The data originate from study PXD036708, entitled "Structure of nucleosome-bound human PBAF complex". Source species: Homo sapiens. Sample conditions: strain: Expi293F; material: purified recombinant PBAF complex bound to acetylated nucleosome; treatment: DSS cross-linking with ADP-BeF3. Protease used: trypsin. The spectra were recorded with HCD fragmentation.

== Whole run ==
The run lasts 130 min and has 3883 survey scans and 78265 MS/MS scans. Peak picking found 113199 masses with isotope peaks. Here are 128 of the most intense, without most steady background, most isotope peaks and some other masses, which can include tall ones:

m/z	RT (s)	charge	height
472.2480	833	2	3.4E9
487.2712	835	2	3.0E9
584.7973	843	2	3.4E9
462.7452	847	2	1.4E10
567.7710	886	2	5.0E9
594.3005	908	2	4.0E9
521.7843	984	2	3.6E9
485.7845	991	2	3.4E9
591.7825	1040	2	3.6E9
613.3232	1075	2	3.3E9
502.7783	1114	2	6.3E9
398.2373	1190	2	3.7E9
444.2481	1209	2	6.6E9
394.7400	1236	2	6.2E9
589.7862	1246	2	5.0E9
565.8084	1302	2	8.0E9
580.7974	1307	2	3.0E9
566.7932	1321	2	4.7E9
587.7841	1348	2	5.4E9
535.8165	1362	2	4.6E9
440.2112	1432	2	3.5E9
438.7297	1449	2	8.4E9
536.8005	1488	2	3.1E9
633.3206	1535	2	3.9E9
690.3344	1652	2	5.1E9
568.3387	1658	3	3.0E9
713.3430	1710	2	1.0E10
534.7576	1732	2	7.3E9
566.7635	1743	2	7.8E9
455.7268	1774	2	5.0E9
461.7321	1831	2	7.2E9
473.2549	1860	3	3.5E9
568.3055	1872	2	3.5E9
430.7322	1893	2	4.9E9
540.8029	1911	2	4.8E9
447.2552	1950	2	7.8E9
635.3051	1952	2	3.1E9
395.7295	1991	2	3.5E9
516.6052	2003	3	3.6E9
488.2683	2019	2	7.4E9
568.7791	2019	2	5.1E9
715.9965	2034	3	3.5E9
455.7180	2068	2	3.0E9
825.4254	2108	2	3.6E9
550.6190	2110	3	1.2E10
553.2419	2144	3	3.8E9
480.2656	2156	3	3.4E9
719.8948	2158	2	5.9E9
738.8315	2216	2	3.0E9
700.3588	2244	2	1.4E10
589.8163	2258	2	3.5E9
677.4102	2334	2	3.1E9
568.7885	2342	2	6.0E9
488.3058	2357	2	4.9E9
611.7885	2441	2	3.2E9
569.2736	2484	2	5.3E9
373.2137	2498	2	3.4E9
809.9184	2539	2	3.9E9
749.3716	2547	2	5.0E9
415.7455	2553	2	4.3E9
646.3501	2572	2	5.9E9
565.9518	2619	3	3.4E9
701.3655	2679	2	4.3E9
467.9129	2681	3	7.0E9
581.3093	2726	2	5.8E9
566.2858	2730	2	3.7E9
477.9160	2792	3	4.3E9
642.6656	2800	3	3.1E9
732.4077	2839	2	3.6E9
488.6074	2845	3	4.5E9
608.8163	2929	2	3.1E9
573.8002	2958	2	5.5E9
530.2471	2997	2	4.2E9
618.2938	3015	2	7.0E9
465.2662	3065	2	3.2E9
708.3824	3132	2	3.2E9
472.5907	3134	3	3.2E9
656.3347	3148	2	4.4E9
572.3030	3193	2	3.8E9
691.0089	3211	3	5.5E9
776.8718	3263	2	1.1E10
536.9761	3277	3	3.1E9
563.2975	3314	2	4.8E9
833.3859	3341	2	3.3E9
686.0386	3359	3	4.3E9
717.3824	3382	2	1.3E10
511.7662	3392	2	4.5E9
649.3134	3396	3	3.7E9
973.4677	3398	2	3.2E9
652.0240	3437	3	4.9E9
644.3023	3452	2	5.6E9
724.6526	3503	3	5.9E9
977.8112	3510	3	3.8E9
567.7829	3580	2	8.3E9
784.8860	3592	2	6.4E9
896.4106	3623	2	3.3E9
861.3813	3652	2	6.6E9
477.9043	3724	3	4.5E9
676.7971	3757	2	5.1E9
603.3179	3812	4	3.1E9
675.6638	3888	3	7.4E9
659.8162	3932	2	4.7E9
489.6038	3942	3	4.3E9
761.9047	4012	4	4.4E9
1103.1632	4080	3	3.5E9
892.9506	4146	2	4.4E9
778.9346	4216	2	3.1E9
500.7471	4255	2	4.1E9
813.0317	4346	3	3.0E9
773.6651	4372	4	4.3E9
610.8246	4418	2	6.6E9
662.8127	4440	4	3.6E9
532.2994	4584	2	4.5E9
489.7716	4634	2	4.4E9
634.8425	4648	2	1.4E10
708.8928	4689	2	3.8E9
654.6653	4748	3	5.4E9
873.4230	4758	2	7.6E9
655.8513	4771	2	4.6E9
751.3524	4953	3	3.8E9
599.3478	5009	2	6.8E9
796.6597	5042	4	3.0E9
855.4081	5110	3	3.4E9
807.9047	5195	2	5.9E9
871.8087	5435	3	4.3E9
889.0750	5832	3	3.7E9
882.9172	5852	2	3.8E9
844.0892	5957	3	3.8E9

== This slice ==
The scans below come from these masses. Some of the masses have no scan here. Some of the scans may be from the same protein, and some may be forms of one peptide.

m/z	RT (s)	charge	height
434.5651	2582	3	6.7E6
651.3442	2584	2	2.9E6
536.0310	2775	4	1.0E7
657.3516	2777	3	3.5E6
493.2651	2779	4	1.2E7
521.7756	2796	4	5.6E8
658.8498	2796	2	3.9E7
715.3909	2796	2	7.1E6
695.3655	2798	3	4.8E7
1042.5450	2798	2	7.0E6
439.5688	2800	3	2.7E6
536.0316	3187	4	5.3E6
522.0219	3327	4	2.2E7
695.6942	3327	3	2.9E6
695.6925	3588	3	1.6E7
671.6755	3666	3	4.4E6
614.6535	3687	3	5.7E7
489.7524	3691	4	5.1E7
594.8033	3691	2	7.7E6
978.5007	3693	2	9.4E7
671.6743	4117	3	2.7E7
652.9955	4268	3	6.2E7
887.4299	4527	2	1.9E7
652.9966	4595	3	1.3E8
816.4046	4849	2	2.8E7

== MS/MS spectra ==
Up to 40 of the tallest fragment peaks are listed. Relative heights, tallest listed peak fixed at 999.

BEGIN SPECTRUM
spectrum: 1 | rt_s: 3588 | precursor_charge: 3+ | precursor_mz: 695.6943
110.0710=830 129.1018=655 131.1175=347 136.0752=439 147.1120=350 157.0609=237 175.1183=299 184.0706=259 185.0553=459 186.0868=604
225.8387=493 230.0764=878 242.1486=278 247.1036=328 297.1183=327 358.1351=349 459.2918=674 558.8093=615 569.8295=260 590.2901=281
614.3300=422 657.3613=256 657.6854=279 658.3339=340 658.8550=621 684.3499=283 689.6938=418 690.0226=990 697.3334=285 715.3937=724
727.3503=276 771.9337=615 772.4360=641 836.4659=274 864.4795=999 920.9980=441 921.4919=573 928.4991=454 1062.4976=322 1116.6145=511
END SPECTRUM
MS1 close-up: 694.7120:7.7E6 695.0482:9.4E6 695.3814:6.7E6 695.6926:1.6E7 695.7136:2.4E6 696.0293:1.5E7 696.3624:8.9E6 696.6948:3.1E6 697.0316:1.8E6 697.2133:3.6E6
Sequence: N[Deamidated]NQGQLIAEPFYHLPSKK 60%; alternatively NN[Deamidated]QGQLIAEPFYHLPSKK 30%
The doubt is over which residue is modified.
From: Protein polybromo-1 (PBRM1, Q86U86)
Matched peaks for the leading candidate: 110.0710 immonium H | 129.1018 y1-H2O | 136.0752 immonium Y | 147.1120 y1 | 186.0868 QG internal | 230.0764 b2 | 242.1486 QL internal | 358.1351 b3 | 459.2918 y4 | 558.8093 y9^2 | 614.3300 y10-H2O^2 | 658.3339 PFYHL internal | 658.8550 y11^2 | 689.6938 precursor-H2O^3 | 690.0226 precursor-NH3^3 | 715.3937 y12^2 | 771.9337 y13^2 | 772.4360 y13^2 iso1 | 864.4795 y15^2 | 928.4991 y16^2 | 1116.6145 y9

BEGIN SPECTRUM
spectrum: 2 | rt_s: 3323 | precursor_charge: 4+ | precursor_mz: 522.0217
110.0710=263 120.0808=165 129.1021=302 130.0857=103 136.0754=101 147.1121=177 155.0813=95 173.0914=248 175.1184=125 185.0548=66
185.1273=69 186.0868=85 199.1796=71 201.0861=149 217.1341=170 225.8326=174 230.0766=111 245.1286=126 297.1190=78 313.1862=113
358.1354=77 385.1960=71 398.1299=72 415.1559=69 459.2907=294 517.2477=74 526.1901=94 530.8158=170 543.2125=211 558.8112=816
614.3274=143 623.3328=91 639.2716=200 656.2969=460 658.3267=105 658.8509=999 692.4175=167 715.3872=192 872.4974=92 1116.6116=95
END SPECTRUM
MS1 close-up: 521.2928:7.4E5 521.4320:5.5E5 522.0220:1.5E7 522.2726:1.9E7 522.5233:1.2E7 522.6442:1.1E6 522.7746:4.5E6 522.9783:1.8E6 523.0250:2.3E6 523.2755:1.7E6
Sequence: NN[Deamidated]QGQLIAEPFYHLPSKK 85%; alternatively N[Deamidated]NQGQLIAEPFYHLPSKK 15%
The doubt is over which residue is modified.
From: Protein polybromo-1 (PBRM1, Q86U86)
Matched peaks for the leading candidate: 110.0710 immonium H | 120.0808 immonium F | 129.1021 y1-H2O | 130.0857 y1-NH3 | 136.0754 immonium Y | 147.1121 y1 | 173.0914 AE-CO internal | 185.1273 IA internal | 186.0868 QG internal | 201.0861 AE internal | 217.1341 PF-CO internal | 230.0766 b2 | 245.1286 PF internal | 313.1862 PSK internal | 358.1354 b3 | 398.1299 b4-NH3 | 415.1559 b4 | 459.2907 y4 | 526.1901 b5-NH3 | 543.2125 b5 | 558.8112 y9^2 | 614.3274 y10-H2O^2 | 623.3328 y10^2 | 639.2716 b6-NH3 | 656.2969 b6 | 658.8509 y11^2 | 715.3872 y12^2 | 872.4974 y7 | 1116.6116 y9

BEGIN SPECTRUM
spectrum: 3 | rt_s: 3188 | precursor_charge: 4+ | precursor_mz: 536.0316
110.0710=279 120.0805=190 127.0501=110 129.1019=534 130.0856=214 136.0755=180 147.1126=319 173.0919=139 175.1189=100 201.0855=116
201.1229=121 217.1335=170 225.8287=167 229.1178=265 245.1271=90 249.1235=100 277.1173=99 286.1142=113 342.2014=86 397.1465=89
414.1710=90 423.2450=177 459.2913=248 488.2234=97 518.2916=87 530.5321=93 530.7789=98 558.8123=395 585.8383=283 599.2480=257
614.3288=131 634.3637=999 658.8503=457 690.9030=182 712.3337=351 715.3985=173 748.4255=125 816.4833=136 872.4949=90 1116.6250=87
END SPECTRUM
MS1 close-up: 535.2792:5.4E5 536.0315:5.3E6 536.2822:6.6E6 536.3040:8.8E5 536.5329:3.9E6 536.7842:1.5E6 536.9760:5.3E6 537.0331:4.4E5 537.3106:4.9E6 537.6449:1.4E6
Relative to scan 2, this peptide measures about 56.04 Da heavier. The peaks in common include that scan's y1, y4, y7, y9, y9^2, y11^2 and y12^2. Moved by the same mass: scan 2's b2 to 286.1142, b3 to 414.1710, b5 to 599.2480, b6 to 712.3337.
Sequence: [Carbamidomethyl]-NNQGQLIAEPFYHLPSKK 70%; alternatively something unlisted 30%
From: Protein polybromo-1 (PBRM1, Q86U86), if the peptide is right
Matched peaks: 110.0710 immonium H | 120.0805 immonium F | 129.1019 y1-H2O | 130.0856 y1-NH3 | 136.0755 immonium Y | 147.1126 y1 | 173.0919 AE-CO internal | 201.0855 AE internal | 217.1335 PF-CO internal | 245.1271 PF internal | 286.1142 b2 | 397.1465 b3-NH3 | 414.1710 b3 | 459.2913 y4 | 558.8123 y9^2 | 599.2480 b5 | 614.3288 y10-H2O^2 | 658.8503 y11^2 | 712.3337 b6 | 715.3985 y12^2 | 872.4949 y7 | 1116.6250 y9

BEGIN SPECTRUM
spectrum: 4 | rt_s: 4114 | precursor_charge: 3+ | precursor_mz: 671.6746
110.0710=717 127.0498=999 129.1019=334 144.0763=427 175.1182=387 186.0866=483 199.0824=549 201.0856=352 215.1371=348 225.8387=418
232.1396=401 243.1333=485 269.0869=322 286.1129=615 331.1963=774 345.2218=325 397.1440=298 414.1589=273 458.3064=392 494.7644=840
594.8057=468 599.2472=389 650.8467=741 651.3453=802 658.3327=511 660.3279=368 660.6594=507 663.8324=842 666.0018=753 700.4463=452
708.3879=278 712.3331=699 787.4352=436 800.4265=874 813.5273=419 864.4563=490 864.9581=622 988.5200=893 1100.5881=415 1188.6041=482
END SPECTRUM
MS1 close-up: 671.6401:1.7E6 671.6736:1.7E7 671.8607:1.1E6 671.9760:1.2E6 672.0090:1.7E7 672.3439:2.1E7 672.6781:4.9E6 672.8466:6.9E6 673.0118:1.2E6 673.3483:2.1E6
Sequence: no peptide assigned

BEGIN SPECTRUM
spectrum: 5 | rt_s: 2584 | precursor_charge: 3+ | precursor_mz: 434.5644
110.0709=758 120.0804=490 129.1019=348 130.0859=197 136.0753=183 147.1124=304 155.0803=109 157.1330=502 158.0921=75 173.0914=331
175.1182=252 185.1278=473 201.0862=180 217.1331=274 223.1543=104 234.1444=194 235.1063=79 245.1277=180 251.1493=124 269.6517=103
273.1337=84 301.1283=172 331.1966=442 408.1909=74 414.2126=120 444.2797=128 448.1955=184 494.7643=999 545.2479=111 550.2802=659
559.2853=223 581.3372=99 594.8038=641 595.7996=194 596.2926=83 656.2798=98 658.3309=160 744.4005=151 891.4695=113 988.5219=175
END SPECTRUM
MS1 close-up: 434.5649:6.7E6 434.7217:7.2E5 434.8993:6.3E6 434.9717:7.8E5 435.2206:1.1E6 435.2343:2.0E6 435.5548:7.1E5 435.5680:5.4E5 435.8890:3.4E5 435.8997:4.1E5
Sequence: IAEPFYHLPSK 99%
From: Protein polybromo-1 (PBRM1, Q86U86)
Matched peaks: 110.0709 immonium H | 120.0804 immonium F | 129.1019 y1-H2O | 130.0859 y1-NH3 | 136.0753 immonium Y | 147.1124 y1 | 157.1330 a2 | 173.0914 AE-CO internal | 185.1278 b2 | 201.0862 AE internal | 217.1331 PF-CO internal | 223.1543 HL-CO internal | 234.1444 y2 | 245.1277 PF internal | 251.1493 HL internal | 273.1337 YH-CO internal | 301.1283 YH internal | 331.1966 y3 | 408.1909 PFY internal | 414.2126 YHL internal | 444.2797 y4 | 448.1955 FYH internal | 494.7643 y8^2 | 545.2479 PFYH internal | 550.2802 y9-H2O^2 | 559.2853 y9^2 | 581.3372 y5 | 594.8038 y10^2 | 658.3309 PFYHL internal | 744.4005 y6 | 891.4695 y7 | 988.5219 y8

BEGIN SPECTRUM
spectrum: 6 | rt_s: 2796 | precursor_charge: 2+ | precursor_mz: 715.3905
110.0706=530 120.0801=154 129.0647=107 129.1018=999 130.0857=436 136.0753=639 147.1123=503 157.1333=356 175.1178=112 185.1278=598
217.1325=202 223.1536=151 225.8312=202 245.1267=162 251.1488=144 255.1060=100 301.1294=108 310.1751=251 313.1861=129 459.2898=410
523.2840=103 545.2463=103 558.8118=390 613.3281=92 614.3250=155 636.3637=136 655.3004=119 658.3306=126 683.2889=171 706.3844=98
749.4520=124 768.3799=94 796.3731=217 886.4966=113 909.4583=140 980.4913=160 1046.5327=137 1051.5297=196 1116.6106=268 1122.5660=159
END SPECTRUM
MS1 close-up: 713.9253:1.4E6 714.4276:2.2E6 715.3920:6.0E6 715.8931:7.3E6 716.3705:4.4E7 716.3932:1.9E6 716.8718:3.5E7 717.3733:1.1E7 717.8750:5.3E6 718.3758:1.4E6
Compared with scan 5, the neutral mass is about 128.10 Da heavier. The peaks in common include that scan's b2 and y1. Moved by the same mass, divided by the ion's charge: that scan's y3 to 459.2898 (y4 here), y8 to 1116.6106 (y9 here), y8^2 to 558.8118 (y9^2 here).
Sequence: IAEPFYHLPSKK 60%; alternatively something unlisted 40%
From: Protein polybromo-1 (PBRM1, Q86U86), if the peptide is right
Matched peaks: 110.0706 immonium H | 120.0801 immonium F | 129.1018 y1-H2O | 130.0857 y1-NH3 | 136.0753 immonium Y | 147.1123 y1 | 157.1333 a2 | 185.1278 b2 | 217.1325 PF-CO internal | 223.1536 HL-CO internal | 245.1267 PF internal | 251.1488 HL internal | 301.1294 YH internal | 313.1861 PSK internal | 459.2898 y4 | 545.2463 PFYH internal | 558.8118 y9^2 | 614.3250 y10-H2O^2 | 658.3306 PFYHL internal | 706.3844 precursor-H2O^2 | 1116.6106 y9

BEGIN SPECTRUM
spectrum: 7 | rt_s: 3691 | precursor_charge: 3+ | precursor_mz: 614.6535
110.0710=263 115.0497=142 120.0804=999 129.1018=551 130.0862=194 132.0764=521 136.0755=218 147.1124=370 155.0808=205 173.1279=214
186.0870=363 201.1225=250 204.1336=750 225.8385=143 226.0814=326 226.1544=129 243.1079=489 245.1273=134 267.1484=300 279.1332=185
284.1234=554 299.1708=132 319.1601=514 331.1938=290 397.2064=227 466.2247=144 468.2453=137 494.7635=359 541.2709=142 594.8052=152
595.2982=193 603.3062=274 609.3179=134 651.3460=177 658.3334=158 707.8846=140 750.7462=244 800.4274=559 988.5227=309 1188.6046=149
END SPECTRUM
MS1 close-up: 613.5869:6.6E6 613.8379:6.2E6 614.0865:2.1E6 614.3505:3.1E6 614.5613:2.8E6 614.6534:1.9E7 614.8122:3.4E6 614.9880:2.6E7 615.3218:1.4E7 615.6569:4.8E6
Against scan 5, this peptide measures about 540.27 Da heavier. Recurring here: that scan's y1, y3, y8, y8^2 and y10^2.
Sequence: NQGQLIAEPFYHLPSK 90%
From: Protein polybromo-1 (PBRM1, Q86U86)
Matched peaks: 110.0710 immonium H | 120.0804 immonium F | 129.1018 y1-H2O | 130.0862 y1-NH3 | 136.0755 immonium Y | 147.1124 y1 | 186.0870 QG internal | 226.0814 b2-NH3 | 243.1079 b2 | 245.1273 PF internal | 299.1708 GQL internal | 331.1938 y3 | 494.7635 y8^2 | 541.2709 b5 | 594.8052 y10^2 | 651.3460 y11^2 | 658.3334 PFYHL internal | 707.8846 y12^2 | 800.4274 y14^2 | 988.5227 y8 | 1188.6046 y10

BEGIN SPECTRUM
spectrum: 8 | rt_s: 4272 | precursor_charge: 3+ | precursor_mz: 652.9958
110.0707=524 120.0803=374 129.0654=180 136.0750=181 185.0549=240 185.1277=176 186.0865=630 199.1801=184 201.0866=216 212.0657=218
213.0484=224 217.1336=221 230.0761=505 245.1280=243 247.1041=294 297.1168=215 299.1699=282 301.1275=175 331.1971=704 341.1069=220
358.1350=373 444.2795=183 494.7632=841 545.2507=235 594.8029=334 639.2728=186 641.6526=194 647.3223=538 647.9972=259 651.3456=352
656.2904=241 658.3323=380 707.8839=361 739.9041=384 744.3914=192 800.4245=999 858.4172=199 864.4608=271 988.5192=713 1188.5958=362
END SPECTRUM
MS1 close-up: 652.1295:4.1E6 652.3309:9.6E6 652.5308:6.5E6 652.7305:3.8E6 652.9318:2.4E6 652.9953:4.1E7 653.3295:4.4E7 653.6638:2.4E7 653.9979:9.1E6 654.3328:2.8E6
Relative to scan 2, this peptide measures about 128.09 Da lighter. Recurring here: that scan's b2, b3 and b6. Moved by the same mass, divided by the ion's charge: that scan's y4 to 331.1971 (y3 here), y7 to 744.3914 (y6 here), y9 to 988.5192 (y8 here), y9^2 to 494.7632 (y8^2 here), y11^2 to 594.8029 (y10^2 here).
Sequence: N[Deamidated]NQGQLIAEPFYHLPSK 75%; alternatively NN[Deamidated]QGQLIAEPFYHLPSK 20%
The doubt is over which residue is modified.
From: Protein polybromo-1 (PBRM1, Q86U86)
Matched peaks for the leading candidate: 110.0707 immonium H | 120.0803 immonium F | 136.0750 immonium Y | 185.1277 IA internal | 186.0865 QG internal | 201.0866 AE internal | 212.0657 b2-H2O | 213.0484 b2-NH3 | 217.1336 PF-CO internal | 230.0761 b2 | 245.1280 PF internal | 299.1699 GQL internal | 301.1275 YH internal | 331.1971 y3 | 341.1069 b3-NH3 | 358.1350 b3 | 444.2795 y4 | 494.7632 y8^2 | 545.2507 PFYH internal | 594.8029 y10^2 | 639.2728 b6-NH3 | 647.3223 precursor-NH3^3 | 651.3456 y11^2 | 656.2904 b6 | 658.3323 PFYHL internal | 707.8839 y12^2 | 744.3914 y6 | 800.4245 y14^2 | 864.4608 y15^2 | 988.5192 y8 | 1188.5958 y10

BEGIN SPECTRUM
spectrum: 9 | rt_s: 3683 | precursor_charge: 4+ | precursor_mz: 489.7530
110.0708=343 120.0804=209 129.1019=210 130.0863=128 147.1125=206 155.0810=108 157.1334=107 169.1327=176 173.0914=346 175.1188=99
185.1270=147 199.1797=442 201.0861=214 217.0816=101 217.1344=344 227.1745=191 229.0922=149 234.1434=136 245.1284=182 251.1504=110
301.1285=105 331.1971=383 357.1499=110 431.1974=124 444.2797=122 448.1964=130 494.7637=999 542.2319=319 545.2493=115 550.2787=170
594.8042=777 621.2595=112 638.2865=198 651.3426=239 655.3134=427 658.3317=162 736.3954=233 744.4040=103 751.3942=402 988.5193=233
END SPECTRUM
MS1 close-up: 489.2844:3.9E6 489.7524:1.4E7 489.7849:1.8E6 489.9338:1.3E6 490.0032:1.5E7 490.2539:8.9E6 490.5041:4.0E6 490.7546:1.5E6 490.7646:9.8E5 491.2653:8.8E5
Against scan 7, the neutral mass is about 114.04 Da heavier. Shared peaks include that scan's y1, y3, y8, y8^2, y10^2 and y11^2. Moved by the same mass: that scan's b2 to 357.1499 (b3 here), b5 to 655.3134 (b6 here).
Sequence: NNQGQLIAEPFYHLPSK 99%
From: Protein polybromo-1 (PBRM1, Q86U86)
Matched peaks: 110.0708 immonium H | 120.0804 immonium F | 129.1019 y1-H2O | 130.0863 y1-NH3 | 147.1125 y1 | 157.1334 IA-CO internal | 173.0914 AE-CO internal | 185.1270 IA internal | 199.1797 LI-CO internal | 201.0861 AE internal | 217.1344 PF-CO internal | 227.1745 LI internal | 229.0922 b2 | 234.1434 y2 | 245.1284 PF internal | 251.1504 HL internal | 301.1285 YH internal | 331.1971 y3 | 357.1499 b3 | 444.2797 y4 | 448.1964 FYH internal | 494.7637 y8^2 | 542.2319 b5 | 545.2493 PFYH internal | 550.2787 y9-H2O^2 | 594.8042 y10^2 | 638.2865 b6-NH3 | 651.3426 y11^2 | 655.3134 b6 | 658.3317 PFYHL internal | 744.4040 y6 | 988.5193 y8

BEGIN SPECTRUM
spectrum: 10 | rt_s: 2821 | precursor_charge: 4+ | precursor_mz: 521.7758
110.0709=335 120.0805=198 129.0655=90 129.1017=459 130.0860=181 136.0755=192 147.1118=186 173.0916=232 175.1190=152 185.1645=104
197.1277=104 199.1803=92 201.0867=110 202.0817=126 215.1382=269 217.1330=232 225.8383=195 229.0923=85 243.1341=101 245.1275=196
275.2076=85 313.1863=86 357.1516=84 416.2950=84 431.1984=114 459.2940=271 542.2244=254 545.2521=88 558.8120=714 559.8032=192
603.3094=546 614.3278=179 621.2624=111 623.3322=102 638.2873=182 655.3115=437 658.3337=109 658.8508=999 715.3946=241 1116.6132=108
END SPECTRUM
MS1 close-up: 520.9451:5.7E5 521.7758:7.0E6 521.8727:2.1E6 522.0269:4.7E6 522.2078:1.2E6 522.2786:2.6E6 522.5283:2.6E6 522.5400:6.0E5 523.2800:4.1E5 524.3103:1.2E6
Relative to scan 2, the neutral mass is about 0.98 Da lighter. Shared peaks include that scan's y1, y4, y9, y9^2, y10^2, y11^2 and y12^2. Shifted by that mass: that scan's b2 to 229.0923, b3 to 357.1516, b5 to 542.2244, b6 to 655.3115.
Sequence: NNQGQLIAEPFYHLPSKK 99%
From: Protein polybromo-1 (PBRM1, Q86U86)
Matched peaks: 110.0709 immonium H | 120.0805 immonium F | 129.1017 y1-H2O | 130.0860 y1-NH3 | 136.0755 immonium Y | 147.1118 y1 | 173.0916 AE-CO internal | 201.0867 AE internal | 217.1330 PF-CO internal | 229.0923 b2 | 245.1275 PF internal | 275.2076 y2 | 313.1863 PSK internal | 357.1516 b3 | 459.2940 y4 | 542.2244 b5 | 545.2521 PFYH internal | 558.8120 y9^2 | 614.3278 y10-H2O^2 | 623.3322 y10^2 | 638.2873 b6-NH3 | 655.3115 b6 | 658.3337 PFYHL internal | 658.8508 y11^2 | 715.3946 y12^2 | 1116.6132 y9

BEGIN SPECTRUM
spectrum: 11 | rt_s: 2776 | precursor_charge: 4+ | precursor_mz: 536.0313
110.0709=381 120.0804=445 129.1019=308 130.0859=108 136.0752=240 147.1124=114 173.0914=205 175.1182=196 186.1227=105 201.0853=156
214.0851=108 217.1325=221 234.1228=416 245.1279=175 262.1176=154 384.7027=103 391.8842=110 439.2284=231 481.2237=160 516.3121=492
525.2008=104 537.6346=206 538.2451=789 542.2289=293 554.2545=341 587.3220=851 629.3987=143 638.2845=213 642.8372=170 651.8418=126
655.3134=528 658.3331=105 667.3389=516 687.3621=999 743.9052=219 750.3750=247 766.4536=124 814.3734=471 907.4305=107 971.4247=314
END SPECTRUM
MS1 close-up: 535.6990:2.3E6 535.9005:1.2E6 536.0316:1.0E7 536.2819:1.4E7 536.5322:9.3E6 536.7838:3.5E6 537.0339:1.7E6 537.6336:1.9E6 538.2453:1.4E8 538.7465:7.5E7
Relative to scan 10, this peptide measures about 57.02 Da heavier. Recurring here: that scan's b5, b6 and y1. Moved by the same mass, divided by the ion's charge: that scan's y4 to 516.3121, y9^2 to 587.3220, y10^2 to 651.8418, y11^2 to 687.3621, y12^2 to 743.9052.
Sequence: NNQGQLIAEPFYHLPSK[Carbamidomethyl]K 70%; alternatively something unlisted 30%
From: Protein polybromo-1 (PBRM1, Q86U86), if the peptide is right
Matched peaks: 110.0709 immonium H | 120.0804 immonium F | 129.1019 y1-H2O | 130.0859 y1-NH3 | 136.0752 immonium Y | 147.1124 y1 | 173.0914 AE-CO internal | 201.0853 AE internal | 217.1325 PF-CO internal | 245.1279 PF internal | 391.8842 y9^3 | 516.3121 y4 | 525.2008 b5-NH3 | 542.2289 b5 | 587.3220 y9^2 | 629.3987 y5 | 638.2845 b6-NH3 | 642.8372 y10-H2O^2 | 651.8418 y10^2 | 655.3134 b6 | 658.3331 PFYHL internal | 687.3621 y11^2 | 743.9052 y12^2 | 766.4536 y6

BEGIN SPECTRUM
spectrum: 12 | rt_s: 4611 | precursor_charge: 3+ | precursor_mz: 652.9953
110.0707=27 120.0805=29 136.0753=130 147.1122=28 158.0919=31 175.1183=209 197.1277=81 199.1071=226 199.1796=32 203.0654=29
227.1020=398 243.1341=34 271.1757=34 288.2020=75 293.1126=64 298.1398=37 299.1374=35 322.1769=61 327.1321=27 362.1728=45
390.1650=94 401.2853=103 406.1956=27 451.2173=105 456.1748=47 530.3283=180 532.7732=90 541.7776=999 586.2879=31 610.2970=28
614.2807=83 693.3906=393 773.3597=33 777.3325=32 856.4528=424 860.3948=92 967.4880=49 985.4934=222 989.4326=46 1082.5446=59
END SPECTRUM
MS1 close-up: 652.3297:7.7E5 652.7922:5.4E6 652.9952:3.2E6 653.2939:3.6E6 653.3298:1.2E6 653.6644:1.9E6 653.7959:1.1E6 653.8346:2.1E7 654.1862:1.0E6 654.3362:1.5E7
Sequence: not identified

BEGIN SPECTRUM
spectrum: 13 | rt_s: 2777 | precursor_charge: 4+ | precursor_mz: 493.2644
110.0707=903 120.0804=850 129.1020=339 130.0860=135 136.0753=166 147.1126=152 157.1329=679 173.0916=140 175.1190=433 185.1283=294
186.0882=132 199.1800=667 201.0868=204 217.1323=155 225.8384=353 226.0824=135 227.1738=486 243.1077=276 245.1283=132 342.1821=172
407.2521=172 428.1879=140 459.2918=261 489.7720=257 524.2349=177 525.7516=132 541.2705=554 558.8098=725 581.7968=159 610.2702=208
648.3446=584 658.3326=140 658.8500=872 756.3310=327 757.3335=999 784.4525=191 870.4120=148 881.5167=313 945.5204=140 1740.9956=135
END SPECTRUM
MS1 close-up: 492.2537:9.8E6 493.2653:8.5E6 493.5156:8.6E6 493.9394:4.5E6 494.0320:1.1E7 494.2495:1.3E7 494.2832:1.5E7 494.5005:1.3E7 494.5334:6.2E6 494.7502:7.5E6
Compared with scan 10, this peptide measures about 114.05 Da lighter. Recurring here: that scan's y1, y4, y9^2 and y11^2. Moved by the same mass: scan 10's b3 to 243.1077 (b2 here), b5 to 428.1879 (b4 here), b6 to 541.2705 (b5 here).
Sequence: NQGQLIAEPFYHLPSKK 90%
From: Protein polybromo-1 (PBRM1, Q86U86)
Matched peaks: 110.0707 immonium H | 120.0804 immonium F | 129.1020 y1-H2O | 130.0860 y1-NH3 | 136.0753 immonium Y | 147.1126 y1 | 226.0824 b2-NH3 | 243.1077 b2 | 428.1879 b4 | 459.2918 y4 | 541.2705 b5 | 558.8098 y9^2 | 658.3326 PFYHL internal | 658.8500 y11^2

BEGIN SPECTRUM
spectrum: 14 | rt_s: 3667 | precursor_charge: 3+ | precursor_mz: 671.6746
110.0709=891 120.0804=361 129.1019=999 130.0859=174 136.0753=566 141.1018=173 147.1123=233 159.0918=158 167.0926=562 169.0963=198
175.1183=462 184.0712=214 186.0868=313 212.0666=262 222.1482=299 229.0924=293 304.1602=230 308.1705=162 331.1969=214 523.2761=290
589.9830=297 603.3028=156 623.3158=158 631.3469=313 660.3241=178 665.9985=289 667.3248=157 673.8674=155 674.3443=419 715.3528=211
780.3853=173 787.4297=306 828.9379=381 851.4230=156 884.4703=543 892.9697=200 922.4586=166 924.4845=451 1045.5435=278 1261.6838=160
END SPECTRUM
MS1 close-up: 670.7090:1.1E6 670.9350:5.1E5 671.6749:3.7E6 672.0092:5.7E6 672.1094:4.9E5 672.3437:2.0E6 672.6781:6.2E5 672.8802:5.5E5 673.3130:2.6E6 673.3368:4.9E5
Sequence: NNQGQLIAEPFYH[Carbamidomethyl]LPSK 35%; alternatively something unlisted 65%
From: Protein polybromo-1 (PBRM1, Q86U86), if the peptide is right
Matched peaks: 110.0709 immonium H | 120.0804 immonium F | 129.1019 y1-H2O | 130.0859 y1-NH3 | 136.0753 immonium Y | 147.1123 y1 | 186.0868 QG internal | 212.0666 b2-NH3 | 229.0924 b2 | 308.1705 H[Carbamidomethyl]L internal | 331.1969 y3 | 523.2761 y8^2 | 623.3158 y10^2 | 665.9985 precursor-NH3^3 | 715.3528 PFYH[Carbamidomethyl]L internal | 828.9379 y14^2 | 892.9697 y15^2 | 1045.5435 y8

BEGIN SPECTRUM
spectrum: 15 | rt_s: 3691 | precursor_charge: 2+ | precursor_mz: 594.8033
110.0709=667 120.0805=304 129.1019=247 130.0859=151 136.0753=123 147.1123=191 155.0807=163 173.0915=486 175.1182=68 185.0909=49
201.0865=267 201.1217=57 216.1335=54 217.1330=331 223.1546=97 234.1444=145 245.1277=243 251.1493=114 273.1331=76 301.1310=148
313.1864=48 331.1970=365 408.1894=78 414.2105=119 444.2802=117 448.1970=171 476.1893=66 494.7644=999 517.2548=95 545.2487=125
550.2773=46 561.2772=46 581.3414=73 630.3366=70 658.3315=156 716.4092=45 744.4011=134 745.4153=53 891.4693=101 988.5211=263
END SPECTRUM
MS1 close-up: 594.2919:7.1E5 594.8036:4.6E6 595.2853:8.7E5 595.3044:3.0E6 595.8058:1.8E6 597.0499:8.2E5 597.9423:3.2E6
Relative to scan 5, this peptide measures about 113.08 Da lighter. The peaks in common include scan 5's y2, y3, y4, y5, y6, y7, y8 and y8^2.
Sequence: AEPFYHLPSK 99%
From: Protein polybromo-1 (PBRM1, Q86U86)
Matched peaks: 110.0709 immonium H | 120.0805 immonium F | 129.1019 y1-H2O | 130.0859 y1-NH3 | 136.0753 immonium Y | 147.1123 y1 | 173.0915 a2 | 185.0909 PS internal | 201.0865 b2 | 216.1335 y2-H2O | 217.1330 PF-CO internal | 223.1546 HL-CO internal | 234.1444 y2 | 245.1277 PF internal | 251.1493 HL internal | 273.1331 YH-CO internal | 301.1310 YH internal | 313.1864 y3-H2O | 331.1970 y3 | 408.1894 PFY internal | 414.2105 YHL internal | 444.2802 y4 | 448.1970 FYH internal | 494.7644 y8^2 | 545.2487 PFYH internal | 550.2773 y9-H2O^2 | 561.2772 FYHL internal | 581.3414 y5 | 658.3315 PFYHL internal | 744.4011 y6 | 891.4693 y7 | 988.5211 y8

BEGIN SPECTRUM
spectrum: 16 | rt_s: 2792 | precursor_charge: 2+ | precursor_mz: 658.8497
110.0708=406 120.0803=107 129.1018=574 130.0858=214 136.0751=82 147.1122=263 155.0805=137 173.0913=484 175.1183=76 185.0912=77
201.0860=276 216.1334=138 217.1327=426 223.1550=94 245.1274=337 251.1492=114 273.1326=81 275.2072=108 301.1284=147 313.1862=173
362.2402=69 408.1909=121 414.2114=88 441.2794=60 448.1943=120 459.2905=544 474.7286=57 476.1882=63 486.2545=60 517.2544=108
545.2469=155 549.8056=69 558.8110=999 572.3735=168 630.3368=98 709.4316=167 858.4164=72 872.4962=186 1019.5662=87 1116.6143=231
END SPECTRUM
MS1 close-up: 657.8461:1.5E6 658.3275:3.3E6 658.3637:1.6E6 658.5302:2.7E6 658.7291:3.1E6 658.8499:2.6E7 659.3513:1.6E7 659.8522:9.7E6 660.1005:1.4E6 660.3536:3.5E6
Against scan 15, this peptide measures about 128.09 Da heavier. The peaks in common include scan 15's b2 and y1. Shifted by that mass: that scan's y2 to 362.2402 (y3 here), y3 to 459.2905 (y4 here), y4 to 572.3735 (y5 here), y5 to 709.4316 (y6 here), y6 to 872.4962 (y7 here).
Sequence: AEPFYHLPSKK 99%
From: Protein polybromo-1 (PBRM1, Q86U86)
Matched peaks: 110.0708 immonium H | 120.0803 immonium F | 129.1018 y1-H2O | 130.0858 y1-NH3 | 136.0751 immonium Y | 147.1122 y1 | 173.0913 a2 | 185.0912 PS internal | 201.0860 b2 | 216.1334 SK internal | 217.1327 PF-CO internal | 223.1550 HL-CO internal | 245.1274 PF internal | 251.1492 HL internal | 273.1326 YH-CO internal | 275.2072 y2 | 301.1284 YH internal | 313.1862 PSK internal | 362.2402 y3 | 408.1909 PFY internal | 414.2114 YHL internal | 441.2794 y4-H2O | 448.1943 FYH internal | 459.2905 y4 | 545.2469 PFYH internal | 549.8056 y9-H2O^2 | 558.8110 y9^2 | 572.3735 y5 | 709.4316 y6 | 858.4164 b7 | 872.4962 y7 | 1019.5662 y8 | 1116.6143 y9

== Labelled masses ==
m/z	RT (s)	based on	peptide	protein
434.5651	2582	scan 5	IAEPFYHLPSK	PBRM1
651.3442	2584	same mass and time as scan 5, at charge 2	IAEPFYHLPSK	PBRM1
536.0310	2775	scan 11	NNQGQLIAEPFYHLPSK[Carbamidomethyl]K (uncertain)	PBRM1, if the peptide is right
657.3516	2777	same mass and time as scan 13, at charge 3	NQGQLIAEPFYHLPSKK	PBRM1
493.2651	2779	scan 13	NQGQLIAEPFYHLPSKK	PBRM1
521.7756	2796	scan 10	NNQGQLIAEPFYHLPSKK	PBRM1
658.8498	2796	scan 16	AEPFYHLPSKK	PBRM1
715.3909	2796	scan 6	IAEPFYHLPSKK (uncertain)	PBRM1, if the peptide is right
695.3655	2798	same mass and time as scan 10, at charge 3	NNQGQLIAEPFYHLPSKK	PBRM1
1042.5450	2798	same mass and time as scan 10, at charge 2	NNQGQLIAEPFYHLPSKK	PBRM1
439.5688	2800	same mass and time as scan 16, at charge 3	AEPFYHLPSKK	PBRM1
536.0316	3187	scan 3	[Carbamidomethyl]-NNQGQLIAEPFYHLPSKK (uncertain)	PBRM1, if the peptide is right
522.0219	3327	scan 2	NN[Deamidated]QGQLIAEPFYHLPSKK (site uncertain)	PBRM1
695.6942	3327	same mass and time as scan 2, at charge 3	NN[Deamidated]QGQLIAEPFYHLPSKK (site uncertain)	PBRM1
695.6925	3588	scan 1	N[Deamidated]NQGQLIAEPFYHLPSKK (site uncertain)	PBRM1
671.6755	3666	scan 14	NNQGQLIAEPFYH[Carbamidomethyl]LPSK (only a guess)	PBRM1, if the peptide is right
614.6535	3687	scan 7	NQGQLIAEPFYHLPSK	PBRM1
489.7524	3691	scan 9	NNQGQLIAEPFYHLPSK	PBRM1
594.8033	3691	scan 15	AEPFYHLPSK	PBRM1
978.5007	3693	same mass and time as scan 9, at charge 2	NNQGQLIAEPFYHLPSK	PBRM1
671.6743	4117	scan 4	no label	-
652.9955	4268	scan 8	N[Deamidated]NQGQLIAEPFYHLPSK (site uncertain)	PBRM1
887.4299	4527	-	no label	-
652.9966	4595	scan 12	no label	-
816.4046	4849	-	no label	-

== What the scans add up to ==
- Scans 1, 2, 5, 7, 8, 9, 10, 13, 15 and 16: 7 peptides of Protein polybromo-1 (PBRM1, Q86U86). These scans cover residues 398-415 of its 1689 residues. Scans 3, 6, 11 and 14 may belong here too.